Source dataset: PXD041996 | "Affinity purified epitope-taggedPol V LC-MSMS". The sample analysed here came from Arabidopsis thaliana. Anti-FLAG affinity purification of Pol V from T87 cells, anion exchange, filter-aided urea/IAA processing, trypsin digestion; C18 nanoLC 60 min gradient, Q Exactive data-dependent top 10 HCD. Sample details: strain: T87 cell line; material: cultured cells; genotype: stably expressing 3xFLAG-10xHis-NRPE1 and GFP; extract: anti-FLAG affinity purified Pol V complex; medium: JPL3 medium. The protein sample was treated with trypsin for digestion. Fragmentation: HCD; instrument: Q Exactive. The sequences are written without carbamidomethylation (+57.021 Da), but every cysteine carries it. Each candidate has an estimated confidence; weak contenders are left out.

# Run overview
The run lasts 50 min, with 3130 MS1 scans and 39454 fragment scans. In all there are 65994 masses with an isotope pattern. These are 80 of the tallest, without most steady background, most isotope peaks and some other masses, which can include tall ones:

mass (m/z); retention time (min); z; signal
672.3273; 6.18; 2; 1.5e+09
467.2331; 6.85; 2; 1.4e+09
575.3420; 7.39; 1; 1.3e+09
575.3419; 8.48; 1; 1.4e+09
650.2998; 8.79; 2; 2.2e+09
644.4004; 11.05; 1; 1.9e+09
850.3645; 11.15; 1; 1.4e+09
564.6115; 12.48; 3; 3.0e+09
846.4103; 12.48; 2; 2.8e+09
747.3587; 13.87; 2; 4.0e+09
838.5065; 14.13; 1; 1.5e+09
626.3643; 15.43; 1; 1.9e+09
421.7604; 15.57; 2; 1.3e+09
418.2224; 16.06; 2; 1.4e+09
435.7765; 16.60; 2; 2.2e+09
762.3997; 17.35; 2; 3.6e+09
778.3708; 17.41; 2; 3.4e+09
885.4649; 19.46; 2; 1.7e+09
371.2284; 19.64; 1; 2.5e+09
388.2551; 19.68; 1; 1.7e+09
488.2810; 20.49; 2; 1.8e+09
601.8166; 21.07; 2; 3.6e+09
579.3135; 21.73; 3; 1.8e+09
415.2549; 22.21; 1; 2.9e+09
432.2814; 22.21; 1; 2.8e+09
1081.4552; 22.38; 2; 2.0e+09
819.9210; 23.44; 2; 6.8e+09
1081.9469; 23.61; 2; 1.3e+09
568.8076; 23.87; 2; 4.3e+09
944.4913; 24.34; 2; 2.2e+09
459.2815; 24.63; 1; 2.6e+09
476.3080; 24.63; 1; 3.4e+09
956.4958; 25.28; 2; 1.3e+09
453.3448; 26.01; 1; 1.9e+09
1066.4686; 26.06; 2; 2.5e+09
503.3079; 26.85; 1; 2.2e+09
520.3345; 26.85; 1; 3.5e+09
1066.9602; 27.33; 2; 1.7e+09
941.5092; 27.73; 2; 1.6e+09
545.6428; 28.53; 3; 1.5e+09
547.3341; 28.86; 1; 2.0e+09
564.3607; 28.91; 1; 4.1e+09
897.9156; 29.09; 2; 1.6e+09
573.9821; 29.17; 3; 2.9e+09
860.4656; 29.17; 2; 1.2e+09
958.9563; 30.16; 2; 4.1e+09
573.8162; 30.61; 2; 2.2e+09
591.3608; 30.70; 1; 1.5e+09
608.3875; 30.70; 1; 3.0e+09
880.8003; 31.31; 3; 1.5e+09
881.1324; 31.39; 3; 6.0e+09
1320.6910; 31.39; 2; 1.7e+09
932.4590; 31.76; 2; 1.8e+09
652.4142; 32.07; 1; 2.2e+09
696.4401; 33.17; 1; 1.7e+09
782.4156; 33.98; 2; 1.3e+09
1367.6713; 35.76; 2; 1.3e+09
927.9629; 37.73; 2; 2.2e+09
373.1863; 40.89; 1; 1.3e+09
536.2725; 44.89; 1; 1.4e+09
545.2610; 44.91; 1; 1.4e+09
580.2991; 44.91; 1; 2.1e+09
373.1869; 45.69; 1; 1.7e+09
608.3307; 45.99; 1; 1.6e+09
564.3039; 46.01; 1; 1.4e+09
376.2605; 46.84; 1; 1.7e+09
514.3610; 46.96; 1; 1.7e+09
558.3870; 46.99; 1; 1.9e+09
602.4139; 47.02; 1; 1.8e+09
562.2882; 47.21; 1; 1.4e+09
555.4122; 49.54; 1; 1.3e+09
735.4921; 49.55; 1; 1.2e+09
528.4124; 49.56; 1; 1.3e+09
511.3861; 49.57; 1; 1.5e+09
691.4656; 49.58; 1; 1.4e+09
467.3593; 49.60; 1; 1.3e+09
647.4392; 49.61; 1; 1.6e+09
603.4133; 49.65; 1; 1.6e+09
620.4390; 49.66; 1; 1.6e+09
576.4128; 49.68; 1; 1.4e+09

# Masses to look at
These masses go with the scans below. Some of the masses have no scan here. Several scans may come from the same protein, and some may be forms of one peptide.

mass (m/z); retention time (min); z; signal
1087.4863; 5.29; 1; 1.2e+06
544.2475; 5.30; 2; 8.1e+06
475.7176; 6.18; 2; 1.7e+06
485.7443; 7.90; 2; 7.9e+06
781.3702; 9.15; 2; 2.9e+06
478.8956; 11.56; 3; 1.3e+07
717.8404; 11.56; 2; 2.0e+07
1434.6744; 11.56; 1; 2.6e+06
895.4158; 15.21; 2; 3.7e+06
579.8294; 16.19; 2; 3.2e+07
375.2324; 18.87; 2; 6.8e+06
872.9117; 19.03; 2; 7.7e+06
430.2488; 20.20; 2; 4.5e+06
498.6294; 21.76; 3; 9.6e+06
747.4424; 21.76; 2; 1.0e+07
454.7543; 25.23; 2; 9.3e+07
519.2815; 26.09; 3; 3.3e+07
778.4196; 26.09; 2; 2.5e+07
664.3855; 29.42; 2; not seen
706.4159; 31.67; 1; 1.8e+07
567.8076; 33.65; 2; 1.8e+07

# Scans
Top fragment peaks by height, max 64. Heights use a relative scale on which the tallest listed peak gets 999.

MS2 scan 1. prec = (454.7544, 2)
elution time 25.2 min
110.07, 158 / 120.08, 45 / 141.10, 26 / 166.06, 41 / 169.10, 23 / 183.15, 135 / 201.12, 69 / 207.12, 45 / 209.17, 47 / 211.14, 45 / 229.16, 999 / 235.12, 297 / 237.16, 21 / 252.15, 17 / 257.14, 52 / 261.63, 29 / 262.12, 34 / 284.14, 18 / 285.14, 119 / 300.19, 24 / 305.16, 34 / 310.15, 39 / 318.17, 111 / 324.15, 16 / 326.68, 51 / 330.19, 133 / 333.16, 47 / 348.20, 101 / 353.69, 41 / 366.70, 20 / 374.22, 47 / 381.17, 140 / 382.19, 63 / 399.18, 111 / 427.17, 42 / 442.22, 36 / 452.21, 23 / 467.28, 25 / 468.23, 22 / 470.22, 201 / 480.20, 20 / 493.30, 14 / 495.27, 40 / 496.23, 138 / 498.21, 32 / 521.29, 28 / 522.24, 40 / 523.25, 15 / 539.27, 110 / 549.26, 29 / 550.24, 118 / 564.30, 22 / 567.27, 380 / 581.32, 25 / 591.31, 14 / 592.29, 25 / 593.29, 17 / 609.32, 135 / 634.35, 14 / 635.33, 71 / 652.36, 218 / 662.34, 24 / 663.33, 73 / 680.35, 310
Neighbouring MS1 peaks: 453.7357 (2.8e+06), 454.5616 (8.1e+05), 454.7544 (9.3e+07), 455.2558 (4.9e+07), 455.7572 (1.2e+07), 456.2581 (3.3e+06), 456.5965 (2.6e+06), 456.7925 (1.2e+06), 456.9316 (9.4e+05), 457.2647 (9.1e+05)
Assignments:
  229.16 y2 +PI
  300.19 y3 +A
  211.14 b2 +IP
  348.20 b3 +H
  495.27 b4 +F
  609.32 b5 +N
  305.16 b5 2+
  680.35 b6 +A
  330.19 b3-H2O
  591.31 b5-H2O
  592.29 b5-NH3
  662.34 b6-H2O
  663.33 b6-NH3
  183.15 a2
  467.28 a4
  581.32 a5
  652.36 a6
  141.10 AP-CO internal
  169.10 AP internal
  207.12 PH-CO internal
  235.12 PH internal
  257.14 HF-CO internal
  262.12 FN internal
  285.14 HF internal
  333.16 FNA internal
  382.19 PHF internal
  399.18 HFN internal
  470.22 HFNA internal
  496.23 PHFN internal
  567.27 PHFNA internal
  110.07 immonium H
  120.08 immonium F
Suggested sequence: IPHFNAPI
Assignment confidence: 95%

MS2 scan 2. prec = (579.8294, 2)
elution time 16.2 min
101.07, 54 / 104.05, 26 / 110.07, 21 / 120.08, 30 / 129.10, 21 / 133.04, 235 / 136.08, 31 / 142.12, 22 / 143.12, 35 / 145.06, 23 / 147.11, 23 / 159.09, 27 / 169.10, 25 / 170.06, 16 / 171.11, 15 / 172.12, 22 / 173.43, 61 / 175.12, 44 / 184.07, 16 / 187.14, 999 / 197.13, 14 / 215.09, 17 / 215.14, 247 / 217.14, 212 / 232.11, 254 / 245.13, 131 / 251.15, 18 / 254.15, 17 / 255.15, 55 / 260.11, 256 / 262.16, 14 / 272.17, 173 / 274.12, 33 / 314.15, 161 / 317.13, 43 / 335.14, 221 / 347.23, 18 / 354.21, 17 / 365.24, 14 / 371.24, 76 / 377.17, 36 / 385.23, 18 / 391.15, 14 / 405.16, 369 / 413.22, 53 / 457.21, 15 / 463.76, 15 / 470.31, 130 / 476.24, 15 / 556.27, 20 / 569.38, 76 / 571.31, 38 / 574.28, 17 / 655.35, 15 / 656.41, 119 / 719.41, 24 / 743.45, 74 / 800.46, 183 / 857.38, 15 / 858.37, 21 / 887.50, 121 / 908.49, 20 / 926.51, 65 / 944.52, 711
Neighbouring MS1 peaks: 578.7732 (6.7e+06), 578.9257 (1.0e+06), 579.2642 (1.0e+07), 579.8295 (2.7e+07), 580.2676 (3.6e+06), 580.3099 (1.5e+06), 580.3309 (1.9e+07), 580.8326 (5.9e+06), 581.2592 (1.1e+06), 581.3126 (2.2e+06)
Assignments:
  175.12 y1 +R
  272.17 y2 +P
  371.24 y3 +V
  470.31 y4 +V
  569.38 y5 +V
  656.41 y6 +S
  743.45 y7 +S
  800.46 y8 +G
  944.52 y10 +GS
  215.14 b2 +TL
  255.15 y2-NH3
  354.21 y3-NH3
  926.51 y10-H2O
  463.76 y10-H2O 2+
  197.13 b2-H2O
  254.15 b3-H2O
  187.14 a2
  143.12 LG-CO internal
  145.06 GS internal
  171.11 LG internal
Suggested sequence: TLGSGSSVVVPR
Assignment confidence: 99%

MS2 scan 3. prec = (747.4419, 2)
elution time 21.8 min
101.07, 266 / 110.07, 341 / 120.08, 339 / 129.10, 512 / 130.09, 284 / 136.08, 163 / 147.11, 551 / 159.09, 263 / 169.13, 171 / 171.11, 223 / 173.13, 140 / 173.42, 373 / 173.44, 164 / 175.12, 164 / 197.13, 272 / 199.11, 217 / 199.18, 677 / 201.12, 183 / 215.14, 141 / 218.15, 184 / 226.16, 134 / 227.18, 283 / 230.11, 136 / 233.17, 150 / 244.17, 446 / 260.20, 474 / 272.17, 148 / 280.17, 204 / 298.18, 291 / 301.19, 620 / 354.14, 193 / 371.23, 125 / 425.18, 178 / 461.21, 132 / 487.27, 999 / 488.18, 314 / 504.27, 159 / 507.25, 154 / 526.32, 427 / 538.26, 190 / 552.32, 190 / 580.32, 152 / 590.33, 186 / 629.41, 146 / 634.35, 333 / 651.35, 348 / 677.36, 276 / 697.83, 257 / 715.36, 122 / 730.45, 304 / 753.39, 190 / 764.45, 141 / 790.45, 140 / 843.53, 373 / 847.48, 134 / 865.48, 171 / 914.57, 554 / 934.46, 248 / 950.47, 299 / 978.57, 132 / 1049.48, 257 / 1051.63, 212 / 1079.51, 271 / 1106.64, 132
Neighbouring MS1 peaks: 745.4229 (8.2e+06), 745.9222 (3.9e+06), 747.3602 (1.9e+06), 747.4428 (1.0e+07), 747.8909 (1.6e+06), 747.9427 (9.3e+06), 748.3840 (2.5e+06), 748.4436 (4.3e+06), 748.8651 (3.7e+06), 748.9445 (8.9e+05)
Assignments:
  147.11 y1 +K
  260.20 y2 +I
  629.41 y5 +LQQ
  730.45 y6 +T
  843.53 y7 +L
  914.57 y8 +A
  1051.63 y9 +H
  526.32 y9 2+
  634.35 y11 2+ +SE
  227.18 b2 +LI
  580.32 b5 +SEH
  651.35 b6 +A
  764.45 b7 +L
  865.48 b8 +T
  978.57 b9 +L
  1106.64 b10 +Q
  129.10 y1-H2O
  130.09 y1-NH3
  371.23 y3-NH3
  847.48 b8-H2O
  199.18 a2
  552.32 a5
  354.14 SEH internal
  425.18 SEHA internal
  101.07 immonium Q
  110.07 immonium H
Suggested sequence: LISEHALTLQQIK
Assignment confidence: 99%
Probable second peptide in the scan: ITTVECLSGTGSLR/2 at m/z 747.39, with y1 175.12, b2 215.14, y6 590.33, y7 677.36, y8 790.45, y9 950.47, y10 1079.51

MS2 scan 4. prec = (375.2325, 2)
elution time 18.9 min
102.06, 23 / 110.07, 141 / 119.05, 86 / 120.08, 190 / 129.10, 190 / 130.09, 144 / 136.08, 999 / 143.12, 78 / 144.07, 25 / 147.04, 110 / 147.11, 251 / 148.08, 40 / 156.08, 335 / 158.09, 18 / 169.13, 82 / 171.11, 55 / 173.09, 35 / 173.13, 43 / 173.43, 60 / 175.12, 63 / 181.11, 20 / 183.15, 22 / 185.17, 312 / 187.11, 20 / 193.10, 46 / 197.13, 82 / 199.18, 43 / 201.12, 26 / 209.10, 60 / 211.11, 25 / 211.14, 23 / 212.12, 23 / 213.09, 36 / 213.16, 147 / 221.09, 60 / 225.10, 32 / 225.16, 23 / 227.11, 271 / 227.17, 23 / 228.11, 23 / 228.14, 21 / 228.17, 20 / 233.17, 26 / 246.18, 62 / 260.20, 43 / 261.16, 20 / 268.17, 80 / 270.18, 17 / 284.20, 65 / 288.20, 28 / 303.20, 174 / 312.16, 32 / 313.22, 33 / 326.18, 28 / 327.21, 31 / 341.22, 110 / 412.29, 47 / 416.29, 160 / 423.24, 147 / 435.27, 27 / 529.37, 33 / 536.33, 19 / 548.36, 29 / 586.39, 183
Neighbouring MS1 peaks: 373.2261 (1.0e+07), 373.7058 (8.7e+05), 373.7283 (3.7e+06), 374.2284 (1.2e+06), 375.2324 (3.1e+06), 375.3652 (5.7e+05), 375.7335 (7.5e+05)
Assignments:
  147.11 y1 +K
  246.18 y2 +V
  303.20 y3 +G
  416.29 y4 +L
  529.37 y5 +I
  586.39 y6 +G
  221.09 b2 +YG
  129.10 y1-H2O
  130.09 y1-NH3
  228.17 y2-H2O
  193.10 a2
  270.18 LGV internal
  284.20 GIL internal
  341.22 GILG internal
  136.08 immonium Y
Suggested sequence: YGILGVK
Assignment confidence: 99%

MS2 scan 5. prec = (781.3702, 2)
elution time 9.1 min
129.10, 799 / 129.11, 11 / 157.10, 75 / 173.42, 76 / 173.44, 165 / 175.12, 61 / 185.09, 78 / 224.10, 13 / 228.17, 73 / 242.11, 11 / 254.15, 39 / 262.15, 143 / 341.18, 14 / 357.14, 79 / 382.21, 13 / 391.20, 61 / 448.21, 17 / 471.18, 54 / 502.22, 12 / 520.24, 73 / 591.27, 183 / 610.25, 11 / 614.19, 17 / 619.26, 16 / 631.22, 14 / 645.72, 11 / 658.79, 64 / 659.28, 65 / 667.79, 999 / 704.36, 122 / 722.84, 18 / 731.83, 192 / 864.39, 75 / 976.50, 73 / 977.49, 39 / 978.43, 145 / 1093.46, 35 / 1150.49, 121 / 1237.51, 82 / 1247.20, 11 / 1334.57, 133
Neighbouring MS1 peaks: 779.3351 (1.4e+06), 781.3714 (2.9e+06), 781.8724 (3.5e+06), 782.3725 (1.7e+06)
Assignments:
  175.12 y1 +R
  262.15 y2 +S
  391.20 y3 +E
  520.24 y4 +E
  591.27 y5 +A
  704.36 y6 +L
  864.39 y7 +C
  978.43 y8 +N
  1093.46 y9 +D
  1150.49 y10 +G
  1237.51 y11 +S
  619.26 y11 2+
  1334.57 y12 +P
  667.79 y12 2+
  731.83 y13 2+ +K
  228.17 b2 +VK
  502.22 y4-H2O
  610.25 y11-H2O 2+
  658.79 y12-H2O 2+
  659.28 y12-NH3 2+
  722.84 y13-H2O 2+
  157.10 PS-CO internal
  185.09 PS internal
  224.10 PSG-H2O internal
  242.11 PSG internal
  357.14 PSGD internal
  471.18 PSGDN internal
  631.22 PSGDNC internal
Suggested sequence: VKPSGDNCLAEESR
Assignment confidence: 99%

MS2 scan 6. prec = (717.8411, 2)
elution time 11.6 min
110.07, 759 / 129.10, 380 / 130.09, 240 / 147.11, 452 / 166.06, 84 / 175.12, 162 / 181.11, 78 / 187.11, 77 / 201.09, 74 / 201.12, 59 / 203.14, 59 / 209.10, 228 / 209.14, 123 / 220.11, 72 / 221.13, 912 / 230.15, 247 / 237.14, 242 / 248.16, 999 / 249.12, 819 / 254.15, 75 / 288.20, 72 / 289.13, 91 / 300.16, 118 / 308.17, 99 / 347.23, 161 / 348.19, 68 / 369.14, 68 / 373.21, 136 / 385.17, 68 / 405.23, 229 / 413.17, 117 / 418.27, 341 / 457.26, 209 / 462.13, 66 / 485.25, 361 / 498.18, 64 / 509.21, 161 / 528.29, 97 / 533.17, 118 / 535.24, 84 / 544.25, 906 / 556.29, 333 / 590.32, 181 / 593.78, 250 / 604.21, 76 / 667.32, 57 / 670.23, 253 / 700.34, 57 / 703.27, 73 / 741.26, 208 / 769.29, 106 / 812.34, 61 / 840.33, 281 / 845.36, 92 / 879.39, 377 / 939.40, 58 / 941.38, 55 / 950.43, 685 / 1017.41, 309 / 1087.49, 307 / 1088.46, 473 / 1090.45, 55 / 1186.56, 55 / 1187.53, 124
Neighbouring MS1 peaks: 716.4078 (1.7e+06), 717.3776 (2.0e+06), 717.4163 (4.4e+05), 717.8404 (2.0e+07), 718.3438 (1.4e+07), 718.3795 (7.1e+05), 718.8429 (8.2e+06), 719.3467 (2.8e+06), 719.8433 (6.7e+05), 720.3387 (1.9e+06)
Assignments:
  147.11 y1 +K
  248.16 y2 +T
  347.23 y3 +V
  418.27 y4 +A
  590.32 y6 +GD
  879.39 y8 +CE
  950.43 y9 +A
  1087.49 y10 +H
  544.25 y10 2+
  1186.56 y11 +V
  593.78 y11 2+
  667.32 y12 2+ +F
  249.12 b2 +TF
  348.19 b3 +V
  485.25 b4 +H
  556.29 b5 +A
  845.36 b7 +CE
  1017.41 b9 +GD
  509.21 b9 2+
  1187.53 b11 +AV
  129.10 y1-H2O
  130.09 y1-NH3
  230.15 y2-H2O
  535.24 y10-H2O 2+
  221.13 a2
  457.26 a4
  528.29 a5
  181.11 HA-CO internal
  201.12 VT internal
  209.10 HA internal
  209.14 VH-CO internal
  237.14 VH internal
  308.17 VHA internal
  369.14 HAC internal
  462.13 CEGD internal
  498.18 HACE internal
  110.07 immonium H
Suggested sequence: TFVHACEGDAVTK
Assignment confidence: 99%

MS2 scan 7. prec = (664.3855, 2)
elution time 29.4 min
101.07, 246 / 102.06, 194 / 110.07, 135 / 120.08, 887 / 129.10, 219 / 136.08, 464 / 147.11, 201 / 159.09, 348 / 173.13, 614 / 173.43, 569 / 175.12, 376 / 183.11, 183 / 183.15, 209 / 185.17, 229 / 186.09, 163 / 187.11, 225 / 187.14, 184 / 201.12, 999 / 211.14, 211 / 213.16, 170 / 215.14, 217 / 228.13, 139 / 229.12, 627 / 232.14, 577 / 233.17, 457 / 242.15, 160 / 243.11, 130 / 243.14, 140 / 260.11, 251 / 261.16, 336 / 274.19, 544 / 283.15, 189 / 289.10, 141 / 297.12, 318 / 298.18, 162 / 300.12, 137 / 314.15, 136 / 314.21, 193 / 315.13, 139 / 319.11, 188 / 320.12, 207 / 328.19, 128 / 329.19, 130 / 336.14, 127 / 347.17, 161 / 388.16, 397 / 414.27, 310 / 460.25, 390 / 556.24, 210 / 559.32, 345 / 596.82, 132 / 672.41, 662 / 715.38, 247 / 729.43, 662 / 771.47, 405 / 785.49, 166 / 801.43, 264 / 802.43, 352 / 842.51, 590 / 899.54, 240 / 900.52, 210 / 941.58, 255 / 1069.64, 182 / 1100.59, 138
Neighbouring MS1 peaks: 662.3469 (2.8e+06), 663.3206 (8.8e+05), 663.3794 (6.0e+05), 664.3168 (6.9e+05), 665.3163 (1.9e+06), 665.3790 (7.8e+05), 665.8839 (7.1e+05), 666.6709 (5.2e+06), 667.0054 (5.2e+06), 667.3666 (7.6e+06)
Assignments:
  147.11 y1 +K
  129.10 y1-H2O
  101.07 immonium Q
  102.06 immonium E
Suggested sequence: SANQAIELLIQK
Assignment confidence: 30%

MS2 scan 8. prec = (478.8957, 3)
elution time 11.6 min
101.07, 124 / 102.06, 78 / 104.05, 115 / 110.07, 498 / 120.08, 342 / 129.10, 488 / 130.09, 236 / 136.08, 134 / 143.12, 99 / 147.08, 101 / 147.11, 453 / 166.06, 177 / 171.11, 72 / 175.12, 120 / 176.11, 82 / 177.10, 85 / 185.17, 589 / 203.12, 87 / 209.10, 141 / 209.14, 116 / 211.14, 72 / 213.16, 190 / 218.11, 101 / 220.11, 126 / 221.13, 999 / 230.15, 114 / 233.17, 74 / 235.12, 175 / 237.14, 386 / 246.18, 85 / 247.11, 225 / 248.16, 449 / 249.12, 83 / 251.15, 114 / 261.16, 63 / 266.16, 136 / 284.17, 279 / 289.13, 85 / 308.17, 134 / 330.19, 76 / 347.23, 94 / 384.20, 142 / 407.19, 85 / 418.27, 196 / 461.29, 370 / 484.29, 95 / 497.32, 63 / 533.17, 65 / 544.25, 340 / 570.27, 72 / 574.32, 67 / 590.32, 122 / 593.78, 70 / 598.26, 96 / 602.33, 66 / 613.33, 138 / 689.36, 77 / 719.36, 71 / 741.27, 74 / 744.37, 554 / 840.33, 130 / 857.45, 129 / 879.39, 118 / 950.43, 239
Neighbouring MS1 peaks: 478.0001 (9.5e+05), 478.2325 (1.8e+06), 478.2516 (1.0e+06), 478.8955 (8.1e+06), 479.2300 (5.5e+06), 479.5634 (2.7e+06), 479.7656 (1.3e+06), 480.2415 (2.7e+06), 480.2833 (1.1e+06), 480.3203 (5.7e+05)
Same neutral mass as scan 6, at another charge and at about the same time. The peaks in common include that scan's y2, y3, y4, y6, y8, y9, y10 2+ and y11 2+.
Assignments:
  147.11 y1 +K
  248.16 y2 +T
  347.23 y3 +V
  418.27 y4 +A
  590.32 y6 +GD
  719.36 y7 +E
  879.39 y8 +C
  950.43 y9 +A
  544.25 y10 2+ +H
  593.78 y11 2+ +V
  249.12 b2 +TF
  129.10 y1-H2O
  130.09 y1-NH3
  230.15 y2-H2O
  221.13 a2
  308.17 VHA internal
  384.20 FVH internal
  102.06 immonium E
  110.07 immonium H
  120.08 immonium F
Suggested sequence: TFVHACEGDAVTK
Assignment confidence: 99%

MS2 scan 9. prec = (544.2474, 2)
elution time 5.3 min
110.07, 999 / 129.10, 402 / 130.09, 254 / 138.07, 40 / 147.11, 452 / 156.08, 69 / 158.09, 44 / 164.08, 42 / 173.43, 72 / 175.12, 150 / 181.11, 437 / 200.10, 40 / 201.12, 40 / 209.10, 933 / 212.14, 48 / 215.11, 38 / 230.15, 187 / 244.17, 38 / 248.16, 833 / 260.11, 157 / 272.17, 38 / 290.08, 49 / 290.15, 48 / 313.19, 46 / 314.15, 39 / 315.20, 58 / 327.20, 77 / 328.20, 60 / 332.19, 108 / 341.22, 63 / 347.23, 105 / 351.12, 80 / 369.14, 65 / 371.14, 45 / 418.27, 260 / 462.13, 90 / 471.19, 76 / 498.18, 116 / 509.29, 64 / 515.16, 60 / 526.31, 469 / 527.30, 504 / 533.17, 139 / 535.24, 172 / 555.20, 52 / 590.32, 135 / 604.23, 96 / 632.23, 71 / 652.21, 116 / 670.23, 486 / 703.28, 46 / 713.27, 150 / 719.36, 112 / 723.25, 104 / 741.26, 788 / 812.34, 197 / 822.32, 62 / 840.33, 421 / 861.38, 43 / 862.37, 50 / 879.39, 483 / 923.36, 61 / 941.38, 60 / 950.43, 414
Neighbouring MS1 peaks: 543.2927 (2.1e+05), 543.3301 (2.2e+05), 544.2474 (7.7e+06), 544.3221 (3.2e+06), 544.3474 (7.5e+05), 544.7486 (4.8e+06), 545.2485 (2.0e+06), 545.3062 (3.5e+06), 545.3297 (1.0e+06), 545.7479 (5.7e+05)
Relative to scan 8, the neutral mass is about 347.19 Da lighter. The peaks in common include scan 8's y1, y2, y3, y4, y6, y7, y8 and y9.
Assignments:
  147.11 y1 +K
  248.16 y2 +T
  347.23 y3 +V
  418.27 y4 +A
  590.32 y6 +GD
  719.36 y7 +E
  879.39 y8 +C
  950.43 y9 +A
  209.10 b2 +HA
  369.14 b3 +C
  498.18 b4 +E
  555.20 b5 +G
  670.23 b6 +D
  741.26 b7 +A
  371.14 b7 2+
  840.33 b8 +V
  941.38 b9 +T
  471.19 b9 2+
  129.10 y1-H2O
  130.09 y1-NH3
  230.15 y2-H2O
  861.38 y8-H2O
  862.37 y8-NH3
  351.12 b3-H2O
  652.21 b6-H2O
  723.25 b7-H2O
  822.32 b8-H2O
  923.36 b9-H2O
  181.11 a2
  713.27 a7
  812.34 a8
  535.24 p-H2O 2+
  201.12 VT internal
  290.08 CE internal
  462.13 CEGD internal
  110.07 immonium H
Suggested sequence: HACEGDAVTK
Assignment confidence: 99%

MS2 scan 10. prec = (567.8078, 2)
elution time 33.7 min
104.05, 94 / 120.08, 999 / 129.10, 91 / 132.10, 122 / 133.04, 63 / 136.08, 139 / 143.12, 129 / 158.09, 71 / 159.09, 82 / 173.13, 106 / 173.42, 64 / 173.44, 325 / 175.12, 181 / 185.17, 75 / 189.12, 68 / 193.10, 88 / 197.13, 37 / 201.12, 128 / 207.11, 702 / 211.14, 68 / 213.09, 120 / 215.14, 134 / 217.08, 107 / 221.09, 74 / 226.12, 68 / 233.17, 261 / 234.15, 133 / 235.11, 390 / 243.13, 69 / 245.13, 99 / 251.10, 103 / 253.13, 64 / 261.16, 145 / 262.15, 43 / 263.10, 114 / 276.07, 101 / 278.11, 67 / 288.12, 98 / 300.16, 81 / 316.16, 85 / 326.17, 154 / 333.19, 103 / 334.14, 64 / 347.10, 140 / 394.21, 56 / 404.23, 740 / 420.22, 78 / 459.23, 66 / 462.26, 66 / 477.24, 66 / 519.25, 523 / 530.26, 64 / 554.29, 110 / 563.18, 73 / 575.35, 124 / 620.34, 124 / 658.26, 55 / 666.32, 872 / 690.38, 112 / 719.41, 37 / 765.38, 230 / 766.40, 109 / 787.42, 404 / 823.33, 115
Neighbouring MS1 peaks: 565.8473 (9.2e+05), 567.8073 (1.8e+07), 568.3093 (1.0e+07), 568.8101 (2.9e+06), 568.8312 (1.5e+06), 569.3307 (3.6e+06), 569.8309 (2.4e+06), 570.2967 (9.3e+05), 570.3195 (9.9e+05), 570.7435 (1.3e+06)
Assignments:
  234.15 y2 +SK
  462.26 y4 +LD
  575.35 y5 +I
  690.38 y6 +D
  787.42 y7 +P
  394.21 y7 2+
  235.11 b2 +SF
  129.10 y1-H2O
  207.11 a2
  326.17 LPD internal
  554.29 PDILD internal
  120.08 immonium F
Suggested sequence: SFLPDILDSK
Assignment confidence: 99%

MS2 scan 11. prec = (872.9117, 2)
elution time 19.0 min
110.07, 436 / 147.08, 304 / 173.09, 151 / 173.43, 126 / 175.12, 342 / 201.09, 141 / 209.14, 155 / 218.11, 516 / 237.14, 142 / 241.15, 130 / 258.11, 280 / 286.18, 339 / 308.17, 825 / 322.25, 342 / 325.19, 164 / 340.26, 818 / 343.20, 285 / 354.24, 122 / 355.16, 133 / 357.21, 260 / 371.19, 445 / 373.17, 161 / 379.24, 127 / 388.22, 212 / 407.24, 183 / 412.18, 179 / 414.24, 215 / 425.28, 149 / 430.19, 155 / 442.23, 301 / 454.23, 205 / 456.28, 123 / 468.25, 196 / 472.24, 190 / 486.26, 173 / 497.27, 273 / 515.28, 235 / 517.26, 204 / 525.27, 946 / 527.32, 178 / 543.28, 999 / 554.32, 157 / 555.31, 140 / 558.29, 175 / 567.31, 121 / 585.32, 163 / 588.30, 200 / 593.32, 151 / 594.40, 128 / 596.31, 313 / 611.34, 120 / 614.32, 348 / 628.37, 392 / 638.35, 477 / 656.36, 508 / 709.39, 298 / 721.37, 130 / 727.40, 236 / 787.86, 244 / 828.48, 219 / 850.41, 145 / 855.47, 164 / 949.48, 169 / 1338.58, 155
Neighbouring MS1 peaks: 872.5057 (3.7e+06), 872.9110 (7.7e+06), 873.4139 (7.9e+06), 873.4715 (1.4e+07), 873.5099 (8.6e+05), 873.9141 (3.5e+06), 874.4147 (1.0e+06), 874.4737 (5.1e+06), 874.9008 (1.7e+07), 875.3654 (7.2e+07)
Assignments:
  175.12 y1 +R
  721.37 y6
  850.41 y7 +E
  949.48 y8 +V
  1338.58 y11 +NCD
  787.86 y13 2+ +HV
  308.17 b3 +LGH
  407.24 b4 +V
  379.24 a4
  110.07 immonium H
Suggested sequence: LGHVNCDVEQSIMSR
Assignment confidence: 99%

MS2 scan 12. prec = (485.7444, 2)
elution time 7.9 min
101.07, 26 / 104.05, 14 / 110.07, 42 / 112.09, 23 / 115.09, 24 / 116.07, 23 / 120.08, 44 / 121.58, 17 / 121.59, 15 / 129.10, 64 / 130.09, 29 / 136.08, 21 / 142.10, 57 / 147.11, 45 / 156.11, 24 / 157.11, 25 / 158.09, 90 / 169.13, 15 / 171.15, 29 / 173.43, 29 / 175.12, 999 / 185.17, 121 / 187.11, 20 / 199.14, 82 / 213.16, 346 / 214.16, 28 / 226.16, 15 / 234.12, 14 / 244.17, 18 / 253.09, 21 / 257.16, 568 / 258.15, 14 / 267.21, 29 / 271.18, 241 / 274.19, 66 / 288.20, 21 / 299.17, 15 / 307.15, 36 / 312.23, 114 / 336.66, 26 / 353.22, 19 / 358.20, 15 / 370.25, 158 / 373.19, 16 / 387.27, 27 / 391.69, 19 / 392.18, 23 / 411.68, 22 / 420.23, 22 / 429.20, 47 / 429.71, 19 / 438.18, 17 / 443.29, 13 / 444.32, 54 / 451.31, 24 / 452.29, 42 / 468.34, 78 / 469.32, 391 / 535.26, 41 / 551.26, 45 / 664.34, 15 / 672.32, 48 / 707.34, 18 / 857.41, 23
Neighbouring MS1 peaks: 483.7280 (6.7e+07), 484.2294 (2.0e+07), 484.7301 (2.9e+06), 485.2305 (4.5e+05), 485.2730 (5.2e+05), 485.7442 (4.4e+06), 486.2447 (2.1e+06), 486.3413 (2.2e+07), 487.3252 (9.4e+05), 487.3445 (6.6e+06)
Assignments:
  147.11 y1 +K
  307.15 y2 +C
  420.23 y3 +L
  535.26 y4 +D
  672.32 y5 +H
  336.66 y5 2+
  429.20 y7 2+ +GQ
  299.17 b3 +LGQ
  551.26 b5 +HD
  664.34 b6 +L
  129.10 y1-H2O
  130.09 y1-NH3
  391.69 y6-H2O 2+
  392.18 y6-NH3 2+
  271.18 a3
  101.07 immonium Q
  110.07 immonium H
Suggested sequence: LGQHDLCK
Assignment confidence: 99%

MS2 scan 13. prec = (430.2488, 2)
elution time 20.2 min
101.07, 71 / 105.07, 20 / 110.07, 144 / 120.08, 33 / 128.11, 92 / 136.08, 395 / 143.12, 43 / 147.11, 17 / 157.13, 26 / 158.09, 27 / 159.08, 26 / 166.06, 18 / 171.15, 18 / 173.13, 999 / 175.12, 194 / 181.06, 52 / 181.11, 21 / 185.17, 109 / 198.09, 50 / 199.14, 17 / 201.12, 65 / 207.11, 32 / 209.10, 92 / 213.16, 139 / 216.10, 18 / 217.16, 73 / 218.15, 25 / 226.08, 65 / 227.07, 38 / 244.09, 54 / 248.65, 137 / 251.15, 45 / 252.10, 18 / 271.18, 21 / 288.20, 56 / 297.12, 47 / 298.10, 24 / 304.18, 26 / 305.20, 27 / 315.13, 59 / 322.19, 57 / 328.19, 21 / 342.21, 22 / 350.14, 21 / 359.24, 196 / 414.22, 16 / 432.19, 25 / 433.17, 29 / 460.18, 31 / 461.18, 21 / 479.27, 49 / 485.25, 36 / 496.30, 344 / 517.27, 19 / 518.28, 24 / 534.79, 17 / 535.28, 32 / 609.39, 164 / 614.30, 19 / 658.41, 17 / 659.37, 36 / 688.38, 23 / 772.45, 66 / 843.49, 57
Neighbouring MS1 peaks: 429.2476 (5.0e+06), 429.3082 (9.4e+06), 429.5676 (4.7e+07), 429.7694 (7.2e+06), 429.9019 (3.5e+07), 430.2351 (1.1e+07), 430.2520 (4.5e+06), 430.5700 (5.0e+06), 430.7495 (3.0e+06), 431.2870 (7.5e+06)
Assignments:
  175.12 y1 +R
  288.20 y2 +I
  659.37 y5 +EEL
  772.45 y6 +I
  201.12 b2 +SI
  158.09 y1-NH3
  271.18 y2-NH3
  173.13 a2
Suggested sequence: SIEELIR
Assignment confidence: 30%
Next best: SIEELLR [30%]; SLEEILR [30%]
Leucine and isoleucine cannot be told apart here.
Probable second peptide in the scan: SIQDAYIHAIR/3 at m/z 429.57, with y3 359.24, y4 496.30, y5 609.39, y7 843.49

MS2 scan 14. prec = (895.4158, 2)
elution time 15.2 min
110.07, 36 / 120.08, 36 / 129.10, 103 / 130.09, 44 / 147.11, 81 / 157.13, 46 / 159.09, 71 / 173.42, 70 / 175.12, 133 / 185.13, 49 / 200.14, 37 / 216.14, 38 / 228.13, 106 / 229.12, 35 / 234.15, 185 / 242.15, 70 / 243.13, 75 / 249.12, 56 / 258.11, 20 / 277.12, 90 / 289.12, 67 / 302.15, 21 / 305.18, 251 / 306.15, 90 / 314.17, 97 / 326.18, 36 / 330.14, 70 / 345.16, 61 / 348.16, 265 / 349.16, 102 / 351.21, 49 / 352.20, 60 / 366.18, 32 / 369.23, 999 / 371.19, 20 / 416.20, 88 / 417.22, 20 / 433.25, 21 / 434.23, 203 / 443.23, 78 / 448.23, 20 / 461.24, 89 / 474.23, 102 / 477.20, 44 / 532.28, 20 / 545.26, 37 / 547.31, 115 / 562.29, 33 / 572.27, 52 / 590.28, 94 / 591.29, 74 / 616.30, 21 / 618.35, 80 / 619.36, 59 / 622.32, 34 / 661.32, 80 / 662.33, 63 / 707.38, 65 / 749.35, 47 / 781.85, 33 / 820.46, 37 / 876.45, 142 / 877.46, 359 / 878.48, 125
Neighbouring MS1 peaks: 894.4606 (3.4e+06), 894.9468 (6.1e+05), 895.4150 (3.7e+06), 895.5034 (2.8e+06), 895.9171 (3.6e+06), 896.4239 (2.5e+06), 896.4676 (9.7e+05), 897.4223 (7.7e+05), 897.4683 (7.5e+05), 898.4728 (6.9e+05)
Assignments:
  147.11 y1 +K
  234.15 y2 +S
  547.31 y5 +VVD
  781.85 y14 2+
  228.13 b2 +IN
  129.10 y1-H2O
  130.09 y1-NH3
  216.14 y2-H2O
  477.20 b8-NH3 2+
  200.14 a2
  110.07 immonium H
Suggested sequence: INMTCVNHDTGVVDSK
Assignment confidence: 65%

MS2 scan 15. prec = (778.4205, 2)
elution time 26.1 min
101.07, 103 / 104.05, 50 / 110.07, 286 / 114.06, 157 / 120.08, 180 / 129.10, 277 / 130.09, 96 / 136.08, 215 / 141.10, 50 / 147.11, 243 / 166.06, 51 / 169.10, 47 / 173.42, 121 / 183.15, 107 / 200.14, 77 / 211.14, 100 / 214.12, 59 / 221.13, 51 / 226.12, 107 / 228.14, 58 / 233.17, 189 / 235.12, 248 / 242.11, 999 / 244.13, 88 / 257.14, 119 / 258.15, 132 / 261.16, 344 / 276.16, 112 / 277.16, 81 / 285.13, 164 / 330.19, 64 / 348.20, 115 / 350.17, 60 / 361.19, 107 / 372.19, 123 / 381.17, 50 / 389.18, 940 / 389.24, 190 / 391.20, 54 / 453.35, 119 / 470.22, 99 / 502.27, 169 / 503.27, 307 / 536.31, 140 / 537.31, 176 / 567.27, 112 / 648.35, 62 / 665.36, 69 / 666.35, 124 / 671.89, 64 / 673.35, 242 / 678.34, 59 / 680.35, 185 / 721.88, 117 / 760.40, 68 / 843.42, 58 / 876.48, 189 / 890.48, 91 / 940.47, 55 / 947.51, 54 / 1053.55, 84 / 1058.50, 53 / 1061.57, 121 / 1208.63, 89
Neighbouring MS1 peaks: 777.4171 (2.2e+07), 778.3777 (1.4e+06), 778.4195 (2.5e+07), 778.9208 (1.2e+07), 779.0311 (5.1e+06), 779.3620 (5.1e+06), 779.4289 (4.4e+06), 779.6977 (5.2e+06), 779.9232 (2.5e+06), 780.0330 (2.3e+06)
Relative to scan 1, this peptide measures about 647.33 Da heavier. Shared peaks include that scan's b2, b3 and b6. Shifted by that mass: that scan's y2 to 876.48 (y7 here), y3 to 947.51 (y8 here).
Assignments:
  147.11 y1 +K
  261.16 y2 +N
  666.35 y5 +YLE
  876.48 y7 +PI
  947.51 y8 +A
  1061.57 y9 +N
  1208.63 y10 +F
  673.35 y11 2+ +H
  721.88 y12 2+ +P
  211.14 b2 +IP
  348.20 b3 +H
  680.35 b6 +FNA
  890.48 b8 +PI
  1053.55 b9 +Y
  648.35 b11 2+ +LE
  129.10 y1-H2O
  130.09 y1-NH3
  244.13 y2-NH3
  372.19 y3-H2O
  330.19 b3-H2O
  183.15 a2
  470.22 HFNA internal
  567.27 PHFNA internal
  110.07 immonium H
  120.08 immonium F
  136.08 immonium Y
Suggested sequence: IPHFNAPIYLENK
Assignment confidence: 99%

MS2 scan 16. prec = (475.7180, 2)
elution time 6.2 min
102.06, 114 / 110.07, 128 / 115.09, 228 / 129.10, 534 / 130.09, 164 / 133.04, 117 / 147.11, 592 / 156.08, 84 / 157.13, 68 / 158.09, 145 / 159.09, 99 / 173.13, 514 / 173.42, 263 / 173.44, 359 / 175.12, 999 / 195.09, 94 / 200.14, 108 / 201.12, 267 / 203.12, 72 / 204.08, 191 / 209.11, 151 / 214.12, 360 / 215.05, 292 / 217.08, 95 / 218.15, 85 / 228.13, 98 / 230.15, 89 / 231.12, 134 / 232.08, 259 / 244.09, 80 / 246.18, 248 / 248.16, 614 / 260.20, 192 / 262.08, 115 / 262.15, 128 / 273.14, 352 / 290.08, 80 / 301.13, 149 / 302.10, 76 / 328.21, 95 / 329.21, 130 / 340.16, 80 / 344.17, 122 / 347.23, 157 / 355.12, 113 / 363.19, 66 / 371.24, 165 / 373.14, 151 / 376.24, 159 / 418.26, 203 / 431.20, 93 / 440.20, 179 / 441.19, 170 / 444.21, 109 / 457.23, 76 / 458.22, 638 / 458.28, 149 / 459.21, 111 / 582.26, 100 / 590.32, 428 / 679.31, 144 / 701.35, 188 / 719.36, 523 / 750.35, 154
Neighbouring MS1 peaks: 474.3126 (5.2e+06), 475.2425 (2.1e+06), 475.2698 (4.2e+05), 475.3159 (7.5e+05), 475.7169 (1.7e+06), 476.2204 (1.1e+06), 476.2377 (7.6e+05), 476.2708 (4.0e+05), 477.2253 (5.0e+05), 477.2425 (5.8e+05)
Against scan 9, this peptide measures about 137.06 Da lighter. The peaks in common include scan 9's y1, y2, y3, y4, y6 and y7. Shifted by that mass: scan 9's b3 to 232.08 (b2 here).
Assignments:
  147.11 y1 +K
  248.16 y2 +T
  347.23 y3 +V
  418.26 y4 +A
  590.32 y6 +GD
  719.36 y7 +E
  440.20 y8 2+ +C
  232.08 b2 +AC
  129.10 y1-H2O
  130.09 y1-NH3
  230.15 y2-H2O
  201.12 y4-NH3 2+
  701.35 y7-H2O
  431.20 y8-H2O 2+
  204.08 a2
  244.09 GDA internal
  302.10 EGD internal
  373.14 EGDA internal
  102.06 immonium E
  133.04 immonium C(cam)
Suggested sequence: ACEGDAVTK
Assignment confidence: 99%

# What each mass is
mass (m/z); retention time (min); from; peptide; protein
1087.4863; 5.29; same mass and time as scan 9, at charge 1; HACEGDAVTK; At3g03920
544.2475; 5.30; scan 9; HACEGDAVTK; At3g03920
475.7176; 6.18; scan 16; ACEGDAVTK; At3g03920
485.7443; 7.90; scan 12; LGQHDLCK; UKL2 (or a close relative)
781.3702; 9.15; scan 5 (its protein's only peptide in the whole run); VKPSGDNCLAEESR; CAR8 (rests on one peptide)
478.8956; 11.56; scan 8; TFVHACEGDAVTK; At3g03920
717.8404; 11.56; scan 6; TFVHACEGDAVTK; At3g03920
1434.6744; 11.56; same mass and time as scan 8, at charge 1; TFVHACEGDAVTK; At3g03920
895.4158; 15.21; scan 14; INMTCVNHDTGVVDSK (uncertain); UEV1C, if the peptide is right
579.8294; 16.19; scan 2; TLGSGSSVVVPR; UEV1C
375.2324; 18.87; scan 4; YGILGVK; RPS3
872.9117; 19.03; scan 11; LGHVNCDVEQSIMSR; PDIL2-3
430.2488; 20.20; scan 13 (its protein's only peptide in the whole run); SIEELIR (I or L uncertain); SKOR (or a close relative) (rests on one peptide)
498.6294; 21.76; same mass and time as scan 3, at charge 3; LISEHALTLQQIK; UBP14
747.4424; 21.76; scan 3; LISEHALTLQQIK; UBP14
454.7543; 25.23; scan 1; IPHFNAPI; At3g03920 (or a close relative)
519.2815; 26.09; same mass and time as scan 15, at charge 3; IPHFNAPIYLENK; At3g03920
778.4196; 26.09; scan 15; IPHFNAPIYLENK; At3g03920
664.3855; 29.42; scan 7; SANQAIELLIQK (only a guess); UKL2 (or a close relative), if the peptide is right
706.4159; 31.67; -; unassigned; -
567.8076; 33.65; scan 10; SFLPDILDSK; PDIL2-3 (or a close relative)

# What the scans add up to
- Scans 1, 6, 8, 9, 15 and 16: 5 peptides of Putative H/ACA ribonucleoprotein complex subunit 1-like protein 1 (At3g03920, Q8VZT0). These scans cover residues 63-75 and 81-93 of its 202 residues. 1 of the peptides could also come from a close relative.
- Scans 10 and 11: 2 peptides of Protein disulfide-isomerase 2-3 (PDIL2-3, O48773). These scans cover residues 215-229 and 299-308 of its 440 residues. 1 of the peptides could also come from a close relative.